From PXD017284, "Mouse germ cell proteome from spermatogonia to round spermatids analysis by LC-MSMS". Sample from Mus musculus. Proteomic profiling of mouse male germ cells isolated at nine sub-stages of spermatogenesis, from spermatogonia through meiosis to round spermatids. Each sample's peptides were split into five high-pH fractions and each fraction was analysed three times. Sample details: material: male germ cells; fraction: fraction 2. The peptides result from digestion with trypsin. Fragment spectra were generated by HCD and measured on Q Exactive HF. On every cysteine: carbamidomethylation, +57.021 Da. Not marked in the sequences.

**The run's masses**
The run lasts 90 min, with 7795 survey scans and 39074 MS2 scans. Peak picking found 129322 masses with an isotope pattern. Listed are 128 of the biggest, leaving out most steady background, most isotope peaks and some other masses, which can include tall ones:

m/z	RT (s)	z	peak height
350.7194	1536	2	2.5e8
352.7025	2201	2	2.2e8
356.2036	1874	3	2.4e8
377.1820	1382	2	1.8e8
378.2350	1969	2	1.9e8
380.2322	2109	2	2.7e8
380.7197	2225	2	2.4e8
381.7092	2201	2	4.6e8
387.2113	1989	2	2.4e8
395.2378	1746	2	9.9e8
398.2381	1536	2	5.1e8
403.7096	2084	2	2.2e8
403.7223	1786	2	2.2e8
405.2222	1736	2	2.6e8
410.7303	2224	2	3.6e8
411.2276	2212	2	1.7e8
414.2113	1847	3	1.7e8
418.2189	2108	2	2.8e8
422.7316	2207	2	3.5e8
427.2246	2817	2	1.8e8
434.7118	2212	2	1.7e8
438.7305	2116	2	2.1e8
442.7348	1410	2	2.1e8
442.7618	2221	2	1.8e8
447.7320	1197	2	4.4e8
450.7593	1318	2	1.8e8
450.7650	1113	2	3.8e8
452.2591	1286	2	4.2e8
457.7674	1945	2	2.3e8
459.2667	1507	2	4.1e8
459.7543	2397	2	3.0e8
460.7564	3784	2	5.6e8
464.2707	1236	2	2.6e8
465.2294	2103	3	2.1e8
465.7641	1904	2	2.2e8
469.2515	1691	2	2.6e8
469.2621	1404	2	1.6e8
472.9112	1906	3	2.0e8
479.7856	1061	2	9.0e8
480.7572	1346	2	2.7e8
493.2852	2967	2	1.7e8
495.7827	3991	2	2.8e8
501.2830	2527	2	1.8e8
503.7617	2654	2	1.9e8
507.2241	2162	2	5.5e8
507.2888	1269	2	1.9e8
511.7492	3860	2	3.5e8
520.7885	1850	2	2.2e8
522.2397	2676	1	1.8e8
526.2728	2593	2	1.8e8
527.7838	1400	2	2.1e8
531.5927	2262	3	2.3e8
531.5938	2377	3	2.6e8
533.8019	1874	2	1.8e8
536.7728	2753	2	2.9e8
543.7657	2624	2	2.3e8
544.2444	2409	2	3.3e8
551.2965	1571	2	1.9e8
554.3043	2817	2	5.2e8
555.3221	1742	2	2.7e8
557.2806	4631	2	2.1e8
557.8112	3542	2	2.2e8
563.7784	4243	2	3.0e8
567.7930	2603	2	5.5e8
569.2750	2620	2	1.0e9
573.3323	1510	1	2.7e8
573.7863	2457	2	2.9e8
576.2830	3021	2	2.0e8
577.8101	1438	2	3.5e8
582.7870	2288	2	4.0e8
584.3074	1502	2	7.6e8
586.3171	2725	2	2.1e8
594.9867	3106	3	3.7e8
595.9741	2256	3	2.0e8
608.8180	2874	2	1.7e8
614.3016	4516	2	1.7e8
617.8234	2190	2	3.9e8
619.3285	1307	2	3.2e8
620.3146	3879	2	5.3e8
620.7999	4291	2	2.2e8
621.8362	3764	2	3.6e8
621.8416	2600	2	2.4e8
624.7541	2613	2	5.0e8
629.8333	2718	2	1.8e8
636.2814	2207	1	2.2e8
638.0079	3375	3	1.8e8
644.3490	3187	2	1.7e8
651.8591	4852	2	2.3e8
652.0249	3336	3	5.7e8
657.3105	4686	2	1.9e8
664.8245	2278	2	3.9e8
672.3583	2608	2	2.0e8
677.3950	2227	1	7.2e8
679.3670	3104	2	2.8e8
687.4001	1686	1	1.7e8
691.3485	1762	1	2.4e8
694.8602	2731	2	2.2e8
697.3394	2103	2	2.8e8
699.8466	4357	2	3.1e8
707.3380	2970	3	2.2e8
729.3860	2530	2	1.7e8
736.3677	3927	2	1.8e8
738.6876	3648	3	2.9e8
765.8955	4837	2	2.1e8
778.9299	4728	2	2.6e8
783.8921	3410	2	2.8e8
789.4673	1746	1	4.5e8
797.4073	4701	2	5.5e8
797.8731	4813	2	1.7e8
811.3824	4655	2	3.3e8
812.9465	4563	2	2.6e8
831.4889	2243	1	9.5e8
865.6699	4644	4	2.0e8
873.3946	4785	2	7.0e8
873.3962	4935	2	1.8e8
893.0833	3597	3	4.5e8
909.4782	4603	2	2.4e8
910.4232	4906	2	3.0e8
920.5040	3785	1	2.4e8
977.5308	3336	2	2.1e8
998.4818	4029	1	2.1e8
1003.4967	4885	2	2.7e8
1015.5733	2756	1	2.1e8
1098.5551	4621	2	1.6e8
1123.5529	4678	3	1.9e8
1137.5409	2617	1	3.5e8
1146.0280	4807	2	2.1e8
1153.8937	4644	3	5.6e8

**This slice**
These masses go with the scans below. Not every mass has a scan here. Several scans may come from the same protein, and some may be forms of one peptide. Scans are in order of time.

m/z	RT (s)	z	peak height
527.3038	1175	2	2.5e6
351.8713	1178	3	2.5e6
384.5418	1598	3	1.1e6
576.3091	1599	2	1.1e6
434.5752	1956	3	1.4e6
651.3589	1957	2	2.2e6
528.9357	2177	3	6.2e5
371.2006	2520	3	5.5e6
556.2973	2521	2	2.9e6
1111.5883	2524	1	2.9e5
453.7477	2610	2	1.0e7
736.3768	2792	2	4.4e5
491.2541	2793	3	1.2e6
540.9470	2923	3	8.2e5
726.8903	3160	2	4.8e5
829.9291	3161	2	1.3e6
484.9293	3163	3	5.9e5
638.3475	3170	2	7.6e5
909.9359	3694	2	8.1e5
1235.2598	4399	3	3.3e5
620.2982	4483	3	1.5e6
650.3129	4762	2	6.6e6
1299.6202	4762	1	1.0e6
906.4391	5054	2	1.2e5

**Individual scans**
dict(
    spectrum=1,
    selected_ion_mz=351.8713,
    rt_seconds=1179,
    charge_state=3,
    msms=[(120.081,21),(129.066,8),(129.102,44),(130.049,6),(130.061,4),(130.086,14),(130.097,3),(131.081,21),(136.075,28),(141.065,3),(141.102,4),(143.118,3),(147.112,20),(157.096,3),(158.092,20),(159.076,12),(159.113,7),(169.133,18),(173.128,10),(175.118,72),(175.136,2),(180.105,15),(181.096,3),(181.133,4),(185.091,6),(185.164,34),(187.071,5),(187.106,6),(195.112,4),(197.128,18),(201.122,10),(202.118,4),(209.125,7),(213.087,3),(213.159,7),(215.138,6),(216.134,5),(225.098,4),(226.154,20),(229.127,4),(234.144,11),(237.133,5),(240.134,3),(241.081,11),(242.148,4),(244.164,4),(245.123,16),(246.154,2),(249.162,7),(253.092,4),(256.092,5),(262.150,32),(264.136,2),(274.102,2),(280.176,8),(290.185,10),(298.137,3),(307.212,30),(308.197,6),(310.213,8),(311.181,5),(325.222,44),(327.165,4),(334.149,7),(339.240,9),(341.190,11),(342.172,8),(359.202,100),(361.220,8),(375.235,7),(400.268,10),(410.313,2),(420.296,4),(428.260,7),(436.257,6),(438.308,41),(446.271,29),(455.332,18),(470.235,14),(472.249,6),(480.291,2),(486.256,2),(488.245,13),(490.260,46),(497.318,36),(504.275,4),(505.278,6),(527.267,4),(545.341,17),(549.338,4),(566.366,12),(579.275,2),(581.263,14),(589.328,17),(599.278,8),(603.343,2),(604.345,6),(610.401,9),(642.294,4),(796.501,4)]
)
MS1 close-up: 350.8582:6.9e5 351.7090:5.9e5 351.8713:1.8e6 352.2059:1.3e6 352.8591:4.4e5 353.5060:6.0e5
Best match: KPVLQEPSR - confident
Source protein: RNA-binding protein 34 (Rbm34, Q8C5L7)
Fragment annotation: y1 = 175.118, y2 = 262.150, y3 = 359.202, y3++ = 180.105, y4 = 488.245, b2 = 226.154, b3 = 325.222, b4 = 438.308, b5 = 566.366, y1-NH3 = 158.092, y2-NH3 = 245.123, y3-H2O = 341.190, y3-NH3 = 342.172, y4-H2O = 470.235, y5-NH3 = 599.278, b2-NH3 = 209.125, b3-H2O = 307.212, b3-NH3 = 308.197, b4-H2O = 420.296, b5-NH3 = 549.338, a4 = 410.313, int(PVL) = 310.213

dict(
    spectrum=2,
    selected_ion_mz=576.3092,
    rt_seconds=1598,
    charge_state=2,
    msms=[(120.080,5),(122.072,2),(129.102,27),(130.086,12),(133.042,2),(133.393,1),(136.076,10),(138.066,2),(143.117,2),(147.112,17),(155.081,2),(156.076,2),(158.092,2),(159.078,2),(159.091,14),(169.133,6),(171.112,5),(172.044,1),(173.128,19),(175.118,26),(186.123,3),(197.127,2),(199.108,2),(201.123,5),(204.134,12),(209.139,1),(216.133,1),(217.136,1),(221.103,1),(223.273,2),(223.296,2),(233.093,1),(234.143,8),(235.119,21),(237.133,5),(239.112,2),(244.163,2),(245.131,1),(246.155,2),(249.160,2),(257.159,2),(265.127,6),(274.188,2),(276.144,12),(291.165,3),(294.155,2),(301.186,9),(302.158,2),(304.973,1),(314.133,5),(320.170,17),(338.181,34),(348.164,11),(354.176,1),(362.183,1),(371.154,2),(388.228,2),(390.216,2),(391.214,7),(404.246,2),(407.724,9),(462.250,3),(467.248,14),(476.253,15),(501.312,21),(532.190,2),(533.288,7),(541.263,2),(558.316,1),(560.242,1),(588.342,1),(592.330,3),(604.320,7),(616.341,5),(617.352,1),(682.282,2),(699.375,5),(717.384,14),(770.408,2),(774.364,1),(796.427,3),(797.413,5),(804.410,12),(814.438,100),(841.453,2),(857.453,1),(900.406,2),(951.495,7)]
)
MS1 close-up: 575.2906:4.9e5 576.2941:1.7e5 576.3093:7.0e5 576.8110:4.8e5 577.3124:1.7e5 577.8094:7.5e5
Best match: TVHPTDLNVR - confident
Source protein: Zinc finger protein 654 (Znf654, Q9DAU9)
Fragment annotation: y1 = 175.118, y2 = 274.188, y3 = 388.228, y4 = 501.312, y5 = 616.341, y6 = 717.384, y7 = 814.438, y7++ = 407.724, y8 = 951.495, y8++ = 476.253, b2 = 201.123, b3 = 338.181, y1-NH3 = 158.092, y2-NH3 = 257.159, y6-H2O = 699.375, y7-H2O = 796.427, y7-NH3 = 797.413, y8-H2O++ = 467.248, b3-H2O = 320.170, a2 = 173.128, int(PT-CO) = 171.112, int(PT) = 199.108, int(VH-CO) = 209.139, int(HP) = 235.119, int(VH) = 237.133, int(PTD) = 314.133, int(PTDLN) = 541.263

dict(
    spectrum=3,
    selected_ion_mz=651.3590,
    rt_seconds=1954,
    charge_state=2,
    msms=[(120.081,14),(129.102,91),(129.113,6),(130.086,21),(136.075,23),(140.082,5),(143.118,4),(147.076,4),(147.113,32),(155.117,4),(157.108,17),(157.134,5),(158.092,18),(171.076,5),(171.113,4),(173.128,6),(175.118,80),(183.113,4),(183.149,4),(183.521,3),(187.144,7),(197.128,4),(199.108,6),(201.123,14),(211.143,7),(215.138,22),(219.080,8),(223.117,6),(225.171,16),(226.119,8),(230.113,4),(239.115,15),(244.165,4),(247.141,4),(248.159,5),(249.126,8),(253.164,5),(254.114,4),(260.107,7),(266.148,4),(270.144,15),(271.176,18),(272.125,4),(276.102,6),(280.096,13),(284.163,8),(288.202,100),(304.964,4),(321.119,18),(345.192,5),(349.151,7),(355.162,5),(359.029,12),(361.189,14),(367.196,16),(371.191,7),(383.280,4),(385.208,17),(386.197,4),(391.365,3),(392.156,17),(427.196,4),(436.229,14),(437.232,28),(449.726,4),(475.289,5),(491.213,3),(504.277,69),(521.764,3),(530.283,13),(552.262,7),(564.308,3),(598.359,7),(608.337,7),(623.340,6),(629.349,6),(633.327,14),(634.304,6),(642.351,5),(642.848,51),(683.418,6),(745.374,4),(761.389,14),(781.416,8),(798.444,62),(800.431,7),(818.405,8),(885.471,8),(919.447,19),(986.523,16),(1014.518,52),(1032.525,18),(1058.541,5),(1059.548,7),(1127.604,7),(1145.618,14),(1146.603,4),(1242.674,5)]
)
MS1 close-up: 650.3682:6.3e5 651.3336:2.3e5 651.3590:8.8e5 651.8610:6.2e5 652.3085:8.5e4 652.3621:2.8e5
Best match: RLITGAADSELR - confident
Source protein: WD repeat-containing protein 3 (Wdr3, Q8BHB4)
Fragment annotation: y1 = 175.118, y2 = 288.202, y4 = 504.277, y7 = 761.389, y8 = 818.405, y9 = 919.447, y10 = 1032.525, y11 = 1145.618, b3 = 383.280, b7 = 683.418, b8 = 798.444, b9 = 885.471, b10 = 1014.518, b11 = 1127.604, b11++ = 564.308, y1-H2O = 157.108, y1-NH3 = 158.092, y2-NH3 = 271.176, b2-NH3 = 253.164, b8-NH3 = 781.416, a1 = 129.113, a10 = 986.523, p-H2O++ = 642.351, p-NH3++ = 642.848, int(IT-CO) = 187.144, int(IT-H2O) = 197.128, int(IT) = 215.138, int(TGA) = 230.113

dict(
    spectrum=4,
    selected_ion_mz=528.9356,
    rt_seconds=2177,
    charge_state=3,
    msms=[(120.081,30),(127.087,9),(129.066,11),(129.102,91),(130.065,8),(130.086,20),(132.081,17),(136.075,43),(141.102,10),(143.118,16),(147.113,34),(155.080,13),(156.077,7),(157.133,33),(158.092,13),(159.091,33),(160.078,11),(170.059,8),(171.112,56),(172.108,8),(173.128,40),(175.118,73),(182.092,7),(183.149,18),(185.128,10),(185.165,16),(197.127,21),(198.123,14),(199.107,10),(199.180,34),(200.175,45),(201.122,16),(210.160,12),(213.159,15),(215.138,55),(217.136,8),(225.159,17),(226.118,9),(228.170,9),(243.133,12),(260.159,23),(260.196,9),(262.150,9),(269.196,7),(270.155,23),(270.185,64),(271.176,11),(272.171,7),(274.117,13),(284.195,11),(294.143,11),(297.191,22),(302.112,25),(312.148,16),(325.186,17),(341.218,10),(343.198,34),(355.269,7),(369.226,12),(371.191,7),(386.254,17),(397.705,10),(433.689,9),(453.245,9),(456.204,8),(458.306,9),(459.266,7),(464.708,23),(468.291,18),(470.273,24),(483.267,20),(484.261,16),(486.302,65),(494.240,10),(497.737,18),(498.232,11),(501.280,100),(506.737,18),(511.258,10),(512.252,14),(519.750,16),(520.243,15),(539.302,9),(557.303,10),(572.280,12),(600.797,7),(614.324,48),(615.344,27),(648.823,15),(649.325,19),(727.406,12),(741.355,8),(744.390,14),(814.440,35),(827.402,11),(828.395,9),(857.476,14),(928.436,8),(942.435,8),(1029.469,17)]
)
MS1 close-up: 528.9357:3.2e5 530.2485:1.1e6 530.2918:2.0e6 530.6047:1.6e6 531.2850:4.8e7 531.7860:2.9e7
Best match: LLESISNSSN[+0.9840]NIHR - tentative
Source protein: Protein maelstrom homolog (Mael, Q8BVN9), if the peptide is right
Fragment annotation: y1 = 175.118, y4 = 539.302, y4++ = 270.155, y6 = 741.355, y7 = 828.395, y8 = 942.435, y9 = 1029.469, y1-NH3 = 158.092, a2 = 199.180

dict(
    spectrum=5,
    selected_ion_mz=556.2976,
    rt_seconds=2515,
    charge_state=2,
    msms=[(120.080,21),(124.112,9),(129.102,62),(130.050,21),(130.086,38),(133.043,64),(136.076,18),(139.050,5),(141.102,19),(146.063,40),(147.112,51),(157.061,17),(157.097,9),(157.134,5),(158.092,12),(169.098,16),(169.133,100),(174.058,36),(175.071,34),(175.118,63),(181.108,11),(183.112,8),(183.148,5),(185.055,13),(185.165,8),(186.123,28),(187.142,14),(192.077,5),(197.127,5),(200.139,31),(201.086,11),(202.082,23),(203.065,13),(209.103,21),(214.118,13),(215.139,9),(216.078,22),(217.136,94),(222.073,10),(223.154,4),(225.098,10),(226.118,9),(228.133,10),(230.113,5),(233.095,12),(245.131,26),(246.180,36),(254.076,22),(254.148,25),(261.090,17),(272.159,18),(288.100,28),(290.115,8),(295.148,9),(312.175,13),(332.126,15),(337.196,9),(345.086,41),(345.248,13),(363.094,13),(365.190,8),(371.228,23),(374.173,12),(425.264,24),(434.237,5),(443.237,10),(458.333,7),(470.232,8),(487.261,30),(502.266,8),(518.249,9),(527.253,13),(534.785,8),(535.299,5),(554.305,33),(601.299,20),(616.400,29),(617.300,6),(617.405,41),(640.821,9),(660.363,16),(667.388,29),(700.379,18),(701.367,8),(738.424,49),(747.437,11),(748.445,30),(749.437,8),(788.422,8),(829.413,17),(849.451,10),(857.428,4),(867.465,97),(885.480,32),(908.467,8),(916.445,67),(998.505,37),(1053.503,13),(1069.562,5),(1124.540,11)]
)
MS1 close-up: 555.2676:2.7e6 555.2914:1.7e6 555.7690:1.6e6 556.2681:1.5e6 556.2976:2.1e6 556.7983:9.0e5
Best match: IMEAIELHR - confident
Source protein: WD repeat-containing protein 3 (Wdr3, Q8BHB4)
Fragment annotation: y1 = 175.118, y2 = 312.175, y3 = 425.264, y4 = 554.305, y5 = 667.388, y6 = 738.424, y7 = 867.465, y7++ = 434.237, y8 = 998.505, b2 = 245.131, b3 = 374.173, y1-NH3 = 158.092, y2-NH3 = 295.148, y7-H2O = 849.451, a2 = 217.136, int(MEA) = 332.126

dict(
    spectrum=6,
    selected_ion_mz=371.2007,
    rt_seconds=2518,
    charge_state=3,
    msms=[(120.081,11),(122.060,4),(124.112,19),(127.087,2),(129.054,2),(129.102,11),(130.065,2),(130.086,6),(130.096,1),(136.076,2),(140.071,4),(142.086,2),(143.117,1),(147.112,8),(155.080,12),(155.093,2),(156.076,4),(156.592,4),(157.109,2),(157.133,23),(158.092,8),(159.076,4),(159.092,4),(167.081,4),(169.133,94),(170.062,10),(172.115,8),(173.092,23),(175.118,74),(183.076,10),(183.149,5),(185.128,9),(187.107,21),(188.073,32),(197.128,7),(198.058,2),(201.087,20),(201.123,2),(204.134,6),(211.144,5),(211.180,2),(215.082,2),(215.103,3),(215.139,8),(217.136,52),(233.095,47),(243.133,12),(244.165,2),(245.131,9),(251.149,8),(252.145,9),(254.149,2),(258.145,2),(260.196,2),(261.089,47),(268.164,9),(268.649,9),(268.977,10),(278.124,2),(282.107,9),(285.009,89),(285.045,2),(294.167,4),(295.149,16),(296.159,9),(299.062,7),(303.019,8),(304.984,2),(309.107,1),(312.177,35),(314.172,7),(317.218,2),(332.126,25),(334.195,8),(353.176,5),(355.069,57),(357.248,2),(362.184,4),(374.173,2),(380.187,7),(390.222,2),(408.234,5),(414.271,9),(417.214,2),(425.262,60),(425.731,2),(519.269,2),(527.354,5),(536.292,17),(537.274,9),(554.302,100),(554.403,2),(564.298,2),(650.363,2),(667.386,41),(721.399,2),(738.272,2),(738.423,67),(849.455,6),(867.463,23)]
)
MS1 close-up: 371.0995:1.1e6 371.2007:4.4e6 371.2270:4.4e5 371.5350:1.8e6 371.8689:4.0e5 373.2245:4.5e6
Same neutral mass as scan 5, at another charge and at about the same time. Shared peaks include scan 5's b3, y1, y2, y3, y4, y5, y6 and y7.
Best match: IMEAIELHR - confident
Source protein: WD repeat-containing protein 3 (Wdr3, Q8BHB4)
Fragment annotation: y1 = 175.118, y2 = 312.177, y2++ = 156.592, y3 = 425.262, y4 = 554.302, y5 = 667.386, y5++ = 334.195, y6 = 738.423, y7 = 867.463, b2 = 245.131, b3 = 374.173, y1-H2O = 157.109, y1-NH3 = 158.092, y2-H2O = 294.167, y2-NH3 = 295.149, y3-NH3 = 408.234, y4-H2O = 536.292, y4-NH3 = 537.274, y4-H2O++ = 268.649, y5-NH3 = 650.363, y6-NH3 = 721.399, y7-H2O = 849.455, a2 = 217.136, int(AI-CO) = 157.133, int(EA-CO) = 173.092, int(EA-H2O) = 183.076, int(AI) = 185.128, int(EA) = 201.087, int(IE-CO) = 215.139, int(ME-CO) = 233.095, int(IE) = 243.133, int(LH) = 251.149, int(ME) = 261.089, int(EAI-H2O) = 296.159, int(EAI) = 314.172, int(MEA) = 332.126

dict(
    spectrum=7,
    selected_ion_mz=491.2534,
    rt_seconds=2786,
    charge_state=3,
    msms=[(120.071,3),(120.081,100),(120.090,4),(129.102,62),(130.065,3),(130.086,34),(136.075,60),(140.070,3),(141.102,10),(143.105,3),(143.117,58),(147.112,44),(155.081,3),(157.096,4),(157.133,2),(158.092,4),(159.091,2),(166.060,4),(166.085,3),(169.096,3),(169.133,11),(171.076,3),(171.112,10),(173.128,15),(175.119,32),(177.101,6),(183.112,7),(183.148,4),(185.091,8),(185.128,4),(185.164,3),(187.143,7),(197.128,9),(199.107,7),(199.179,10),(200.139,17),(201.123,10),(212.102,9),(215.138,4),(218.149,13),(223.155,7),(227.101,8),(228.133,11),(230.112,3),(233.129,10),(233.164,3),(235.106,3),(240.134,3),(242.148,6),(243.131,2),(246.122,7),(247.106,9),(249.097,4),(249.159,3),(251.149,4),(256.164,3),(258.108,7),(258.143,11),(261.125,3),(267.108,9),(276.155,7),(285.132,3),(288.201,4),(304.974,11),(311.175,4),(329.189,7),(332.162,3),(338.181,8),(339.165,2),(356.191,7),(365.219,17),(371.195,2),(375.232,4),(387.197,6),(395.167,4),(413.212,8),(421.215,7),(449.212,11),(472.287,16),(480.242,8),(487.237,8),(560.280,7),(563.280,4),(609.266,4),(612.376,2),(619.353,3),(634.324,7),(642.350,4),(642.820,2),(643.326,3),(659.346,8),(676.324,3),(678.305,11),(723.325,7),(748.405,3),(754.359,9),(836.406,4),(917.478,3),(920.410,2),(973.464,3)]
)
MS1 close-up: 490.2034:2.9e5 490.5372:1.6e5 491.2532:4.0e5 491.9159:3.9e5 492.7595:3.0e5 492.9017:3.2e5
Best match: GLQTVHINEN[+0.9840]FAK - fairly confident
Source protein: SNW domain-containing protein 1 (Snw1, Q9CSN1)
Fragment annotation: y1 = 147.112, y2 = 218.149, y3 = 365.219, y3++ = 183.112, y4 = 480.242, y6 = 723.325, y7 = 836.406, y8 = 973.464, y8++ = 487.237, b2 = 171.112, y1-H2O = 129.102, y1-NH3 = 130.086, y2-H2O = 200.139, y2-NH3 = 201.123, y11-NH3++ = 642.820, a2 = 143.117, int(TVH) = 338.181, F immonium = 120.081, y11-NH3++ isotope = 643.326

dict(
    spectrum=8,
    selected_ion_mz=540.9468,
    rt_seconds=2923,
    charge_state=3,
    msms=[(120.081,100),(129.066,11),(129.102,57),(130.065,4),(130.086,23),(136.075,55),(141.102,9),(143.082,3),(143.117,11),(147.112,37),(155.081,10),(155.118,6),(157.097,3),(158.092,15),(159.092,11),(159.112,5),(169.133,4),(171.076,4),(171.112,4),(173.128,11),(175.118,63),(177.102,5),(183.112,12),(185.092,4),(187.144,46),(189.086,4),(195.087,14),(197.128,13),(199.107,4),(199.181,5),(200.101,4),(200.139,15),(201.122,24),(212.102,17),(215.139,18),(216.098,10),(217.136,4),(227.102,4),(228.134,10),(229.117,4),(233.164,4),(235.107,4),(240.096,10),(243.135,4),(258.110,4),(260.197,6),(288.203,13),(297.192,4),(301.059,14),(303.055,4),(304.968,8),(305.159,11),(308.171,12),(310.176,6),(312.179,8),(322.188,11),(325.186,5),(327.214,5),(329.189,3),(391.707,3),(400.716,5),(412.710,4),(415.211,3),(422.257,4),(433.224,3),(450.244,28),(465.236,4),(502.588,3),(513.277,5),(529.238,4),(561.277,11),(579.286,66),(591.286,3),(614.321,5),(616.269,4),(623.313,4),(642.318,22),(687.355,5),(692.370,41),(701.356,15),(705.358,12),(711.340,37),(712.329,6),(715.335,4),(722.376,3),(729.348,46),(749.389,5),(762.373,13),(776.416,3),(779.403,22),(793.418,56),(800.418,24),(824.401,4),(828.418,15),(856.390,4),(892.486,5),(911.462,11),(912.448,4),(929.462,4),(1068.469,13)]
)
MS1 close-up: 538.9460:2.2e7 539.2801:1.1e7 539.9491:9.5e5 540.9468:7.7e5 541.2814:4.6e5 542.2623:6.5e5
Best match: LGRGEESVTLEQFR - confident
Source protein: Zinc finger ZZ-type and EF-hand domain-containing protein 1 (Zzef1, Q5SSH7)
Fragment annotation: y1 = 175.118, y2 = 322.188, y3 = 450.244, y4 = 579.286, y5 = 692.370, y6 = 793.418, y7 = 892.486, b2 = 171.112, b3 = 327.214, b5 = 513.277, b6 = 642.318, b7 = 729.348, b8 = 828.418, b9 = 929.462, b9++ = 465.236, y1-NH3 = 158.092, y2-NH3 = 305.159, y4-H2O = 561.277, b7-H2O = 711.340, b7-NH3 = 712.329, b9-H2O = 911.462, b9-NH3 = 912.448, a2 = 143.117, a6 = 614.321, a7 = 701.356, a8 = 800.418, int(VT-CO) = 173.128, int(VT-H2O) = 183.112, int(TL-CO) = 187.144, int(TL-H2O) = 197.128, int(VT) = 201.122, int(TL) = 215.139, int(EQ-H2O) = 240.096, int(LE) = 243.135, int(EQ) = 258.110, F immonium = 120.081

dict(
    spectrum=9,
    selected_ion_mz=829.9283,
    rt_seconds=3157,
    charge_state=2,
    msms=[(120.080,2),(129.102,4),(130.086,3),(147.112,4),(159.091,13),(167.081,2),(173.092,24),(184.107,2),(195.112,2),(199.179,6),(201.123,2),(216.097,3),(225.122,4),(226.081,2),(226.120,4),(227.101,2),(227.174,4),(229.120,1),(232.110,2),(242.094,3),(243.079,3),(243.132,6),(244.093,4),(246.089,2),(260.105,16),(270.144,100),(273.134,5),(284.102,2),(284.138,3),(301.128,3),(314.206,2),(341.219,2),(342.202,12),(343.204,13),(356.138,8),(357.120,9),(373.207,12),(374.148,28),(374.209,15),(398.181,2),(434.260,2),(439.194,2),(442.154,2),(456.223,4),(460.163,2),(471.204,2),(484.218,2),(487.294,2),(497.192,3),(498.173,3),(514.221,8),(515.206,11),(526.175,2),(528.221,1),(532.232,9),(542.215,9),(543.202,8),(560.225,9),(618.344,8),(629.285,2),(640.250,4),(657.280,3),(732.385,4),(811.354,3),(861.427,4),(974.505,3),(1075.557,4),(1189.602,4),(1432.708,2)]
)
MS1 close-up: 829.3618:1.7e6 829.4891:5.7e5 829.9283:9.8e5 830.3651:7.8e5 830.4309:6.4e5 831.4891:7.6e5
Best match: LLNENTLENPSSSLK - fairly confident
Source protein: Zinc finger protein 654 (Znf654, Q9DAU9)
Fragment annotation: y1 = 147.112, y4 = 434.260, y6 = 618.344, y7 = 732.385, y8 = 861.427, y9 = 974.505, y10 = 1075.557, y11 = 1189.602, b2 = 227.174, b3 = 341.219, y1-H2O = 129.102, y1-NH3 = 130.086, a2 = 199.179

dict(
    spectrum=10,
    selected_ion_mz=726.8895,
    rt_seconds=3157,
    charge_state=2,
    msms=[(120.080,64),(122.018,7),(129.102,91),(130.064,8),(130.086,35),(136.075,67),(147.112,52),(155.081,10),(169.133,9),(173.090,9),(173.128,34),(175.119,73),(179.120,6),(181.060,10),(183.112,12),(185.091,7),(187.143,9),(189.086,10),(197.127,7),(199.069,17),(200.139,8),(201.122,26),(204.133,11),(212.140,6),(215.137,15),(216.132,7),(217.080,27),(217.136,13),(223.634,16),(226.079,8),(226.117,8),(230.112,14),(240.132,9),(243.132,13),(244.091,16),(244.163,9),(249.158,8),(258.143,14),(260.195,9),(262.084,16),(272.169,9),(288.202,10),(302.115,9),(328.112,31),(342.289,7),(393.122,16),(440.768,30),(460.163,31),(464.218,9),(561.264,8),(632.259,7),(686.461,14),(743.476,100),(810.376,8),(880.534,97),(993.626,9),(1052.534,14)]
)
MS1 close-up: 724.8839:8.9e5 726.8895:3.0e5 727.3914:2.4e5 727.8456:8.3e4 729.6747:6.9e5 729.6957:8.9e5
Best match: DTENIHGATLLLR - confident
Source protein: Zinc finger ZZ-type and EF-hand domain-containing protein 1 (Zzef1, Q5SSH7)
Fragment annotation: y1 = 175.119, y2 = 288.202, y6 = 686.461, y7 = 743.476, y8 = 880.534, y8++ = 440.768, y9 = 993.626, b2 = 217.080, b4 = 460.163, b2-H2O = 199.069, b3-H2O = 328.112, a2 = 189.086, int(GAT) = 230.112

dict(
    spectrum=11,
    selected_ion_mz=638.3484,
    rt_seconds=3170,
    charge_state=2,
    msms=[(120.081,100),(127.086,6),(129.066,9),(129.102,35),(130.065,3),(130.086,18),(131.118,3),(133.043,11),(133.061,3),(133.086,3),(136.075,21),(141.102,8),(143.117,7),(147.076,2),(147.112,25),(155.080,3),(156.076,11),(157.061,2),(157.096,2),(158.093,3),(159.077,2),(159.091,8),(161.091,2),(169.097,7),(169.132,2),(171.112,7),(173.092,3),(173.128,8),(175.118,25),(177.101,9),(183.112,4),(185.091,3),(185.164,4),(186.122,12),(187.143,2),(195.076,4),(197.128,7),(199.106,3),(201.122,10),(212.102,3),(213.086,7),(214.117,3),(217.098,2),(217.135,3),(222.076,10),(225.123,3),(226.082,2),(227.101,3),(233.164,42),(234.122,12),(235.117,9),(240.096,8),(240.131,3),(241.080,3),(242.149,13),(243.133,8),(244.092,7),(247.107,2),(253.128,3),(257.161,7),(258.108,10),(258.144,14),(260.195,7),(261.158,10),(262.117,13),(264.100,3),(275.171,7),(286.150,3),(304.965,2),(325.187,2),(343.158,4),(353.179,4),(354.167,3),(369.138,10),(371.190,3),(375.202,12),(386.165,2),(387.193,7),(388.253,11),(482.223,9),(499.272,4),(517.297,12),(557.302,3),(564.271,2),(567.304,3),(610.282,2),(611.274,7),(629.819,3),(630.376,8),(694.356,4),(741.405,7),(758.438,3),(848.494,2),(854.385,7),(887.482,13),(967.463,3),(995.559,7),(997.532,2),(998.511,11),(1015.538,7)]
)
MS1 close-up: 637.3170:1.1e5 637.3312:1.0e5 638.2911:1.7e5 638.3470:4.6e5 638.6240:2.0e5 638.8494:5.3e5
Best match: FLQEQLELQK - confident
Source protein: Centrosomal protein of 295 kDa (Cep295, Q8BQ48)
Fragment annotation: y1 = 147.112, y2 = 275.171, y3 = 388.253, y4 = 517.297, y5 = 630.376, y6 = 758.438, y7 = 887.482, y8 = 1015.538, b2 = 261.158, y1-H2O = 129.102, y1-NH3 = 130.086, y2-H2O = 257.161, y2-NH3 = 258.144, y8-H2O = 997.532, y8-NH3 = 998.511, y8-H2O++ = 499.272, a2 = 233.164, int(LQE-H2O) = 353.179, int(LQE) = 371.190, int(QEQ) = 386.165, F immonium = 120.081

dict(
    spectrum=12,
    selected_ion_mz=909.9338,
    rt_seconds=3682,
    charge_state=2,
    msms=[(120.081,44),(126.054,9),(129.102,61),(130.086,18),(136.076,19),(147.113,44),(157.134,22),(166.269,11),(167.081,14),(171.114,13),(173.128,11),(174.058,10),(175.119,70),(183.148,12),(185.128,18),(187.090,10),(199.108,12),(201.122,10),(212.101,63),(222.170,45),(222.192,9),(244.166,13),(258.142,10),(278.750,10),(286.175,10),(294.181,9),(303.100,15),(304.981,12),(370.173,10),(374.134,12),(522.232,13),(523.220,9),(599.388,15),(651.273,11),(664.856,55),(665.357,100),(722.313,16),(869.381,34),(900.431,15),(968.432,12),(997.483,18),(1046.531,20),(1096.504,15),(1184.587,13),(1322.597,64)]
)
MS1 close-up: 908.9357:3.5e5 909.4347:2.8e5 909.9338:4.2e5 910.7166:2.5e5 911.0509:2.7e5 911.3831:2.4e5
Best match: AITPNPEQVFAECSQK - confident
Source protein: Zinc finger ZZ-type and EF-hand domain-containing protein 1 (Zzef1, Q5SSH7)
Fragment annotation: y1 = 147.113, y4 = 522.232, y5 = 651.273, y6 = 722.313, y7 = 869.381, y9 = 1096.504, y11 = 1322.597, b2 = 185.128, b3 = 286.175, y1-H2O = 129.102, y1-NH3 = 130.086, y2-NH3 = 258.142, a2 = 157.134, F immonium = 120.081

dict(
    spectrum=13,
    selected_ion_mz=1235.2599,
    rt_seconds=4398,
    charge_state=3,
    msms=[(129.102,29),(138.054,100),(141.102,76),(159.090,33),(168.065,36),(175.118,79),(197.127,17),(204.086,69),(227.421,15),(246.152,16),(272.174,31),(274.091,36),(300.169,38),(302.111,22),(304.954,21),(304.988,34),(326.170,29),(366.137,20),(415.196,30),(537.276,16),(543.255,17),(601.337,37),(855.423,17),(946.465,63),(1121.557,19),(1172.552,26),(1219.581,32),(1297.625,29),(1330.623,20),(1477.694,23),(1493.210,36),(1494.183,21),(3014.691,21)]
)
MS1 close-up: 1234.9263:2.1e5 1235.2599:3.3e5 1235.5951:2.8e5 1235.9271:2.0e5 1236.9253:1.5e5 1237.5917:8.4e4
Best match: LWDSSQPISSQQTHLEFLQEQSSVETDNLQAR isolated at M+2 - fairly confident
Source protein: Centrosomal protein of 295 kDa (Cep295, Q8BQ48)
Fragment annotation: y1 = 175.118, y2 = 246.152, y5 = 601.337, y8 = 946.465, y11 = 1219.581, y26++ = 1493.210, b2 = 300.169, b3 = 415.196, y12-NH3 = 1330.623, a2 = 272.174, W immonium = 159.090

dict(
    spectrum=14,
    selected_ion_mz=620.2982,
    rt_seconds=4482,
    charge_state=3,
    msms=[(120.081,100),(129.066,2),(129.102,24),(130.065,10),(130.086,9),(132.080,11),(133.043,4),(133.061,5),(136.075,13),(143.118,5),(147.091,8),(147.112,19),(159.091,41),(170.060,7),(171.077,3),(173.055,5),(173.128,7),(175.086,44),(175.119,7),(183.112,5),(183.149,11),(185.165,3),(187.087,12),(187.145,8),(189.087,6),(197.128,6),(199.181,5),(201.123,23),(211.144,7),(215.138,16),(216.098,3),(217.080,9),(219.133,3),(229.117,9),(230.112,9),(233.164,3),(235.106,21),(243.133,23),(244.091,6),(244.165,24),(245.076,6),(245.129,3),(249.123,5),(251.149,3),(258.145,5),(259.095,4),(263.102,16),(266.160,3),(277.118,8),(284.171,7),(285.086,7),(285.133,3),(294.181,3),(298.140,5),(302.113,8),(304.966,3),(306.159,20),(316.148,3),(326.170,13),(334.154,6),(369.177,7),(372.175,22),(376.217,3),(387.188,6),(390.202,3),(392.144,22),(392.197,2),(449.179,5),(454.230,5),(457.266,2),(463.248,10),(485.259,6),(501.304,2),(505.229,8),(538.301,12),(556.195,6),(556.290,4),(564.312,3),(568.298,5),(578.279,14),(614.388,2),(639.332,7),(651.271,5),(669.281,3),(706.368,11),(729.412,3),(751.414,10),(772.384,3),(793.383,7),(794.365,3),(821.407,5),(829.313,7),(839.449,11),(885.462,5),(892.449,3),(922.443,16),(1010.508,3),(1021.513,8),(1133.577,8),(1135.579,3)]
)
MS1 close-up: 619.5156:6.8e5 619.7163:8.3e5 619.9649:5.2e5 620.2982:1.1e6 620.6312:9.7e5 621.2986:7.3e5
Best match: FWDFELVTDKN[+0.9840]STQK - confident
Source protein: WD repeat-containing protein 3 (Wdr3, Q8BHB4)
Fragment annotation: y1 = 147.112, y3 = 376.217, y4 = 463.248, y5 = 578.279, y6 = 706.368, y8 = 922.443, y9 = 1021.513, b2 = 334.154, b3 = 449.179, y1-H2O = 129.102, y1-NH3 = 130.086, y2-NH3 = 258.145, a2 = 306.159, int(VTD-H2O) = 298.140, int(VTD) = 316.148, int(FEL) = 390.202, int(DFE) = 392.144, int(DFEL) = 505.229, F immonium = 120.081, W immonium = 159.091

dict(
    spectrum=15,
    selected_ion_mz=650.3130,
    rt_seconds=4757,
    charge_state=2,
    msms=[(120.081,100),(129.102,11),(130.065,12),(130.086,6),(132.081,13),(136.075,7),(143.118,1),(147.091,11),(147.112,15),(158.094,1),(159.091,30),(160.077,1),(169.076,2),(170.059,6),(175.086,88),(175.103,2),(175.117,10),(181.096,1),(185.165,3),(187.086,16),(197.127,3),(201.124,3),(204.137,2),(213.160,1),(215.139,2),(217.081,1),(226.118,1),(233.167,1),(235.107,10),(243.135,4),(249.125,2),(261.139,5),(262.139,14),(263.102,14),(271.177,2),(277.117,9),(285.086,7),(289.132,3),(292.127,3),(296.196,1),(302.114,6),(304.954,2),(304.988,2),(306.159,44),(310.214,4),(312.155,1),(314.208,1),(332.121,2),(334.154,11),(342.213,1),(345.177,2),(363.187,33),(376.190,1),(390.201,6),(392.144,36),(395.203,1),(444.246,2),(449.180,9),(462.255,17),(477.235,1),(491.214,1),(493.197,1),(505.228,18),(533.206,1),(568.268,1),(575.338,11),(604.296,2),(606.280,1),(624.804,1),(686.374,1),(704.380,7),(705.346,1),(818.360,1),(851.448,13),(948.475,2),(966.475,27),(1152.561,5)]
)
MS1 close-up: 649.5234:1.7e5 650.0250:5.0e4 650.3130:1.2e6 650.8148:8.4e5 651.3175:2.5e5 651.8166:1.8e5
Compared with scan 14, the neutral mass is about 559.26 Da lighter. The peaks in common include that scan's b2, b3 and y1. Shifted by that mass: scan 14's y8 to 363.187 (y3 here), y9 to 462.255 (y4 here).
Best match: FWDFELVTDK - confident
Source protein: WD repeat-containing protein 3 (Wdr3, Q8BHB4)
Fragment annotation: y1 = 147.112, y2 = 262.139, y3 = 363.187, y4 = 462.255, y5 = 575.338, y6 = 704.380, y7 = 851.448, y8 = 966.475, y9 = 1152.561, b2 = 334.154, b3 = 449.180, y1-H2O = 129.102, y1-NH3 = 130.086, y3-H2O = 345.177, y4-H2O = 444.246, y6-H2O = 686.374, y9-NH3++ = 568.268, a2 = 306.159, int(LV-CO) = 185.165, int(VT) = 201.124, int(LV) = 213.160, int(EL-CO) = 215.139, int(TD) = 217.081, int(DF-CO) = 235.107, int(EL) = 243.135, int(FE-CO) = 249.125, int(DF) = 263.102, int(FE) = 277.117, int(LVT-H2O) = 296.196, int(WD) = 302.114, int(LVT) = 314.208, int(FEL) = 390.201, int(DFE) = 392.144, int(DFEL) = 505.228, F immonium = 120.081, W immonium = 159.091

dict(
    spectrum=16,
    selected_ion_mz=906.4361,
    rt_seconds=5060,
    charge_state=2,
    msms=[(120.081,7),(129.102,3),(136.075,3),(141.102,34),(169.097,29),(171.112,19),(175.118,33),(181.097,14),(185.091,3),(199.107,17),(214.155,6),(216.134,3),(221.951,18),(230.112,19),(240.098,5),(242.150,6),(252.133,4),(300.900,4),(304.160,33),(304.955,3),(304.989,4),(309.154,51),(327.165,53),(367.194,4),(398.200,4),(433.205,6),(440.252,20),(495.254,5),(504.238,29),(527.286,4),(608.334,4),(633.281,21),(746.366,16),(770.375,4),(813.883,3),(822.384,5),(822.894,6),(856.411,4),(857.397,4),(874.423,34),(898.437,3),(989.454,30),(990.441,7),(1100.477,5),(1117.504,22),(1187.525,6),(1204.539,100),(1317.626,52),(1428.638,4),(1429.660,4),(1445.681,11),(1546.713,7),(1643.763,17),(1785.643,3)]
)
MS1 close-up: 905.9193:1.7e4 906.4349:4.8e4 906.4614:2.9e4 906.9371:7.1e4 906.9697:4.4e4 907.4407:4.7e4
Best match: PAPTQLSQDQLEAEER - confident
Source protein: SNW domain-containing protein 1 (Snw1, Q9CSN1)
Fragment annotation: y1 = 175.118, y2 = 304.160, y3 = 433.205, y4 = 504.238, y5 = 633.281, y6 = 746.366, y7 = 874.423, y8 = 989.454, y9 = 1117.504, y10 = 1204.539, y11 = 1317.626, y12 = 1445.681, y13 = 1546.713, y14 = 1643.763, b2 = 169.097, b4 = 367.194, b5 = 495.254, b6 = 608.334, y7-H2O = 856.411, y7-NH3 = 857.397, y9-NH3 = 1100.477, y10-NH3 = 1187.525, y14-NH3++ = 813.883, a2 = 141.102, int(PT-CO) = 171.112, int(PT-H2O) = 181.097, int(PT) = 199.107, int(QL-CO) = 214.155, int(TQ) = 230.112, int(QL) = 242.150, int(PTQ-H2O) = 309.154, int(PTQ) = 327.165, int(APTQ) = 398.200

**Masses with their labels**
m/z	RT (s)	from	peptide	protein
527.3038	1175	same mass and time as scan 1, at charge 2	KPVLQEPSR	Rbm34
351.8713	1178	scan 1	KPVLQEPSR	Rbm34
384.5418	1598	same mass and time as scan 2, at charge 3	TVHPTDLNVR	Znf654
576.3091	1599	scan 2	TVHPTDLNVR	Znf654
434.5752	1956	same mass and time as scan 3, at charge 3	RLITGAADSELR	Wdr3
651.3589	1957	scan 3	RLITGAADSELR	Wdr3
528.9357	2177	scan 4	LLESISNSSN[+0.9840]NIHR (uncertain)	Mael, if the peptide is right
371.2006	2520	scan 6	IMEAIELHR	Wdr3
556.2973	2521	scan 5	IMEAIELHR	Wdr3
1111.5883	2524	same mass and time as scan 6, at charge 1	IMEAIELHR	Wdr3
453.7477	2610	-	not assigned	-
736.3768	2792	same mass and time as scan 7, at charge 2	GLQTVHINEN[+0.9840]FAK	Snw1
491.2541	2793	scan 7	GLQTVHINEN[+0.9840]FAK	Snw1
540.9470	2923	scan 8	LGRGEESVTLEQFR	Zzef1
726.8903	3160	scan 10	DTENIHGATLLLR	Zzef1
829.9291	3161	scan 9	LLNENTLENPSSSLK	Znf654
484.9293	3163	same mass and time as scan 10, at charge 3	DTENIHGATLLLR	Zzef1
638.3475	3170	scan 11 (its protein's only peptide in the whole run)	FLQEQLELQK	Cep295 (rests on one peptide)
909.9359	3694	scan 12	AITPNPEQVFAECSQK	Zzef1
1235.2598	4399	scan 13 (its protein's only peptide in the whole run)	LWDSSQPISSQQTHLEFLQEQSSVETDNLQAR isolated at M+2	Cep295 (rests on one peptide)
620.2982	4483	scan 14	FWDFELVTDKN[+0.9840]STQK	Wdr3
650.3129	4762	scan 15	FWDFELVTDK	Wdr3
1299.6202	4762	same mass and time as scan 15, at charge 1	FWDFELVTDK	Wdr3
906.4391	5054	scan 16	PAPTQLSQDQLEAEER	Snw1

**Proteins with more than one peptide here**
- Scans 2 and 9: 2 peptides of Zinc finger protein 654 (Znf654, Q9DAU9). These scans cover residues 473-487 and 761-770 of its 1112 residues.
- Scans 3, 5, 6, 14 and 15: 4 peptides of WD repeat-containing protein 3 (Wdr3, Q8BHB4). These scans cover residues 205-216, 521-535 and 759-767 of its 942 residues.
- Scans 7 and 16: 2 peptides of SNW domain-containing protein 1 (Snw1, Q9CSN1). These scans cover residues 8-23 and 274-286 of its 536 residues.
- Scans 8, 10 and 12: 3 peptides of Zinc finger ZZ-type and EF-hand domain-containing protein 1 (Zzef1, Q5SSH7). These scans cover residues 88-101, 722-734 and 2064-2079 of its 2924 residues.
- Scans 11 and 13: 2 peptides of Centrosomal protein of 295 kDa (Cep295, Q8BQ48). These scans cover residues 818-827 and 898-929 of its 2412 residues.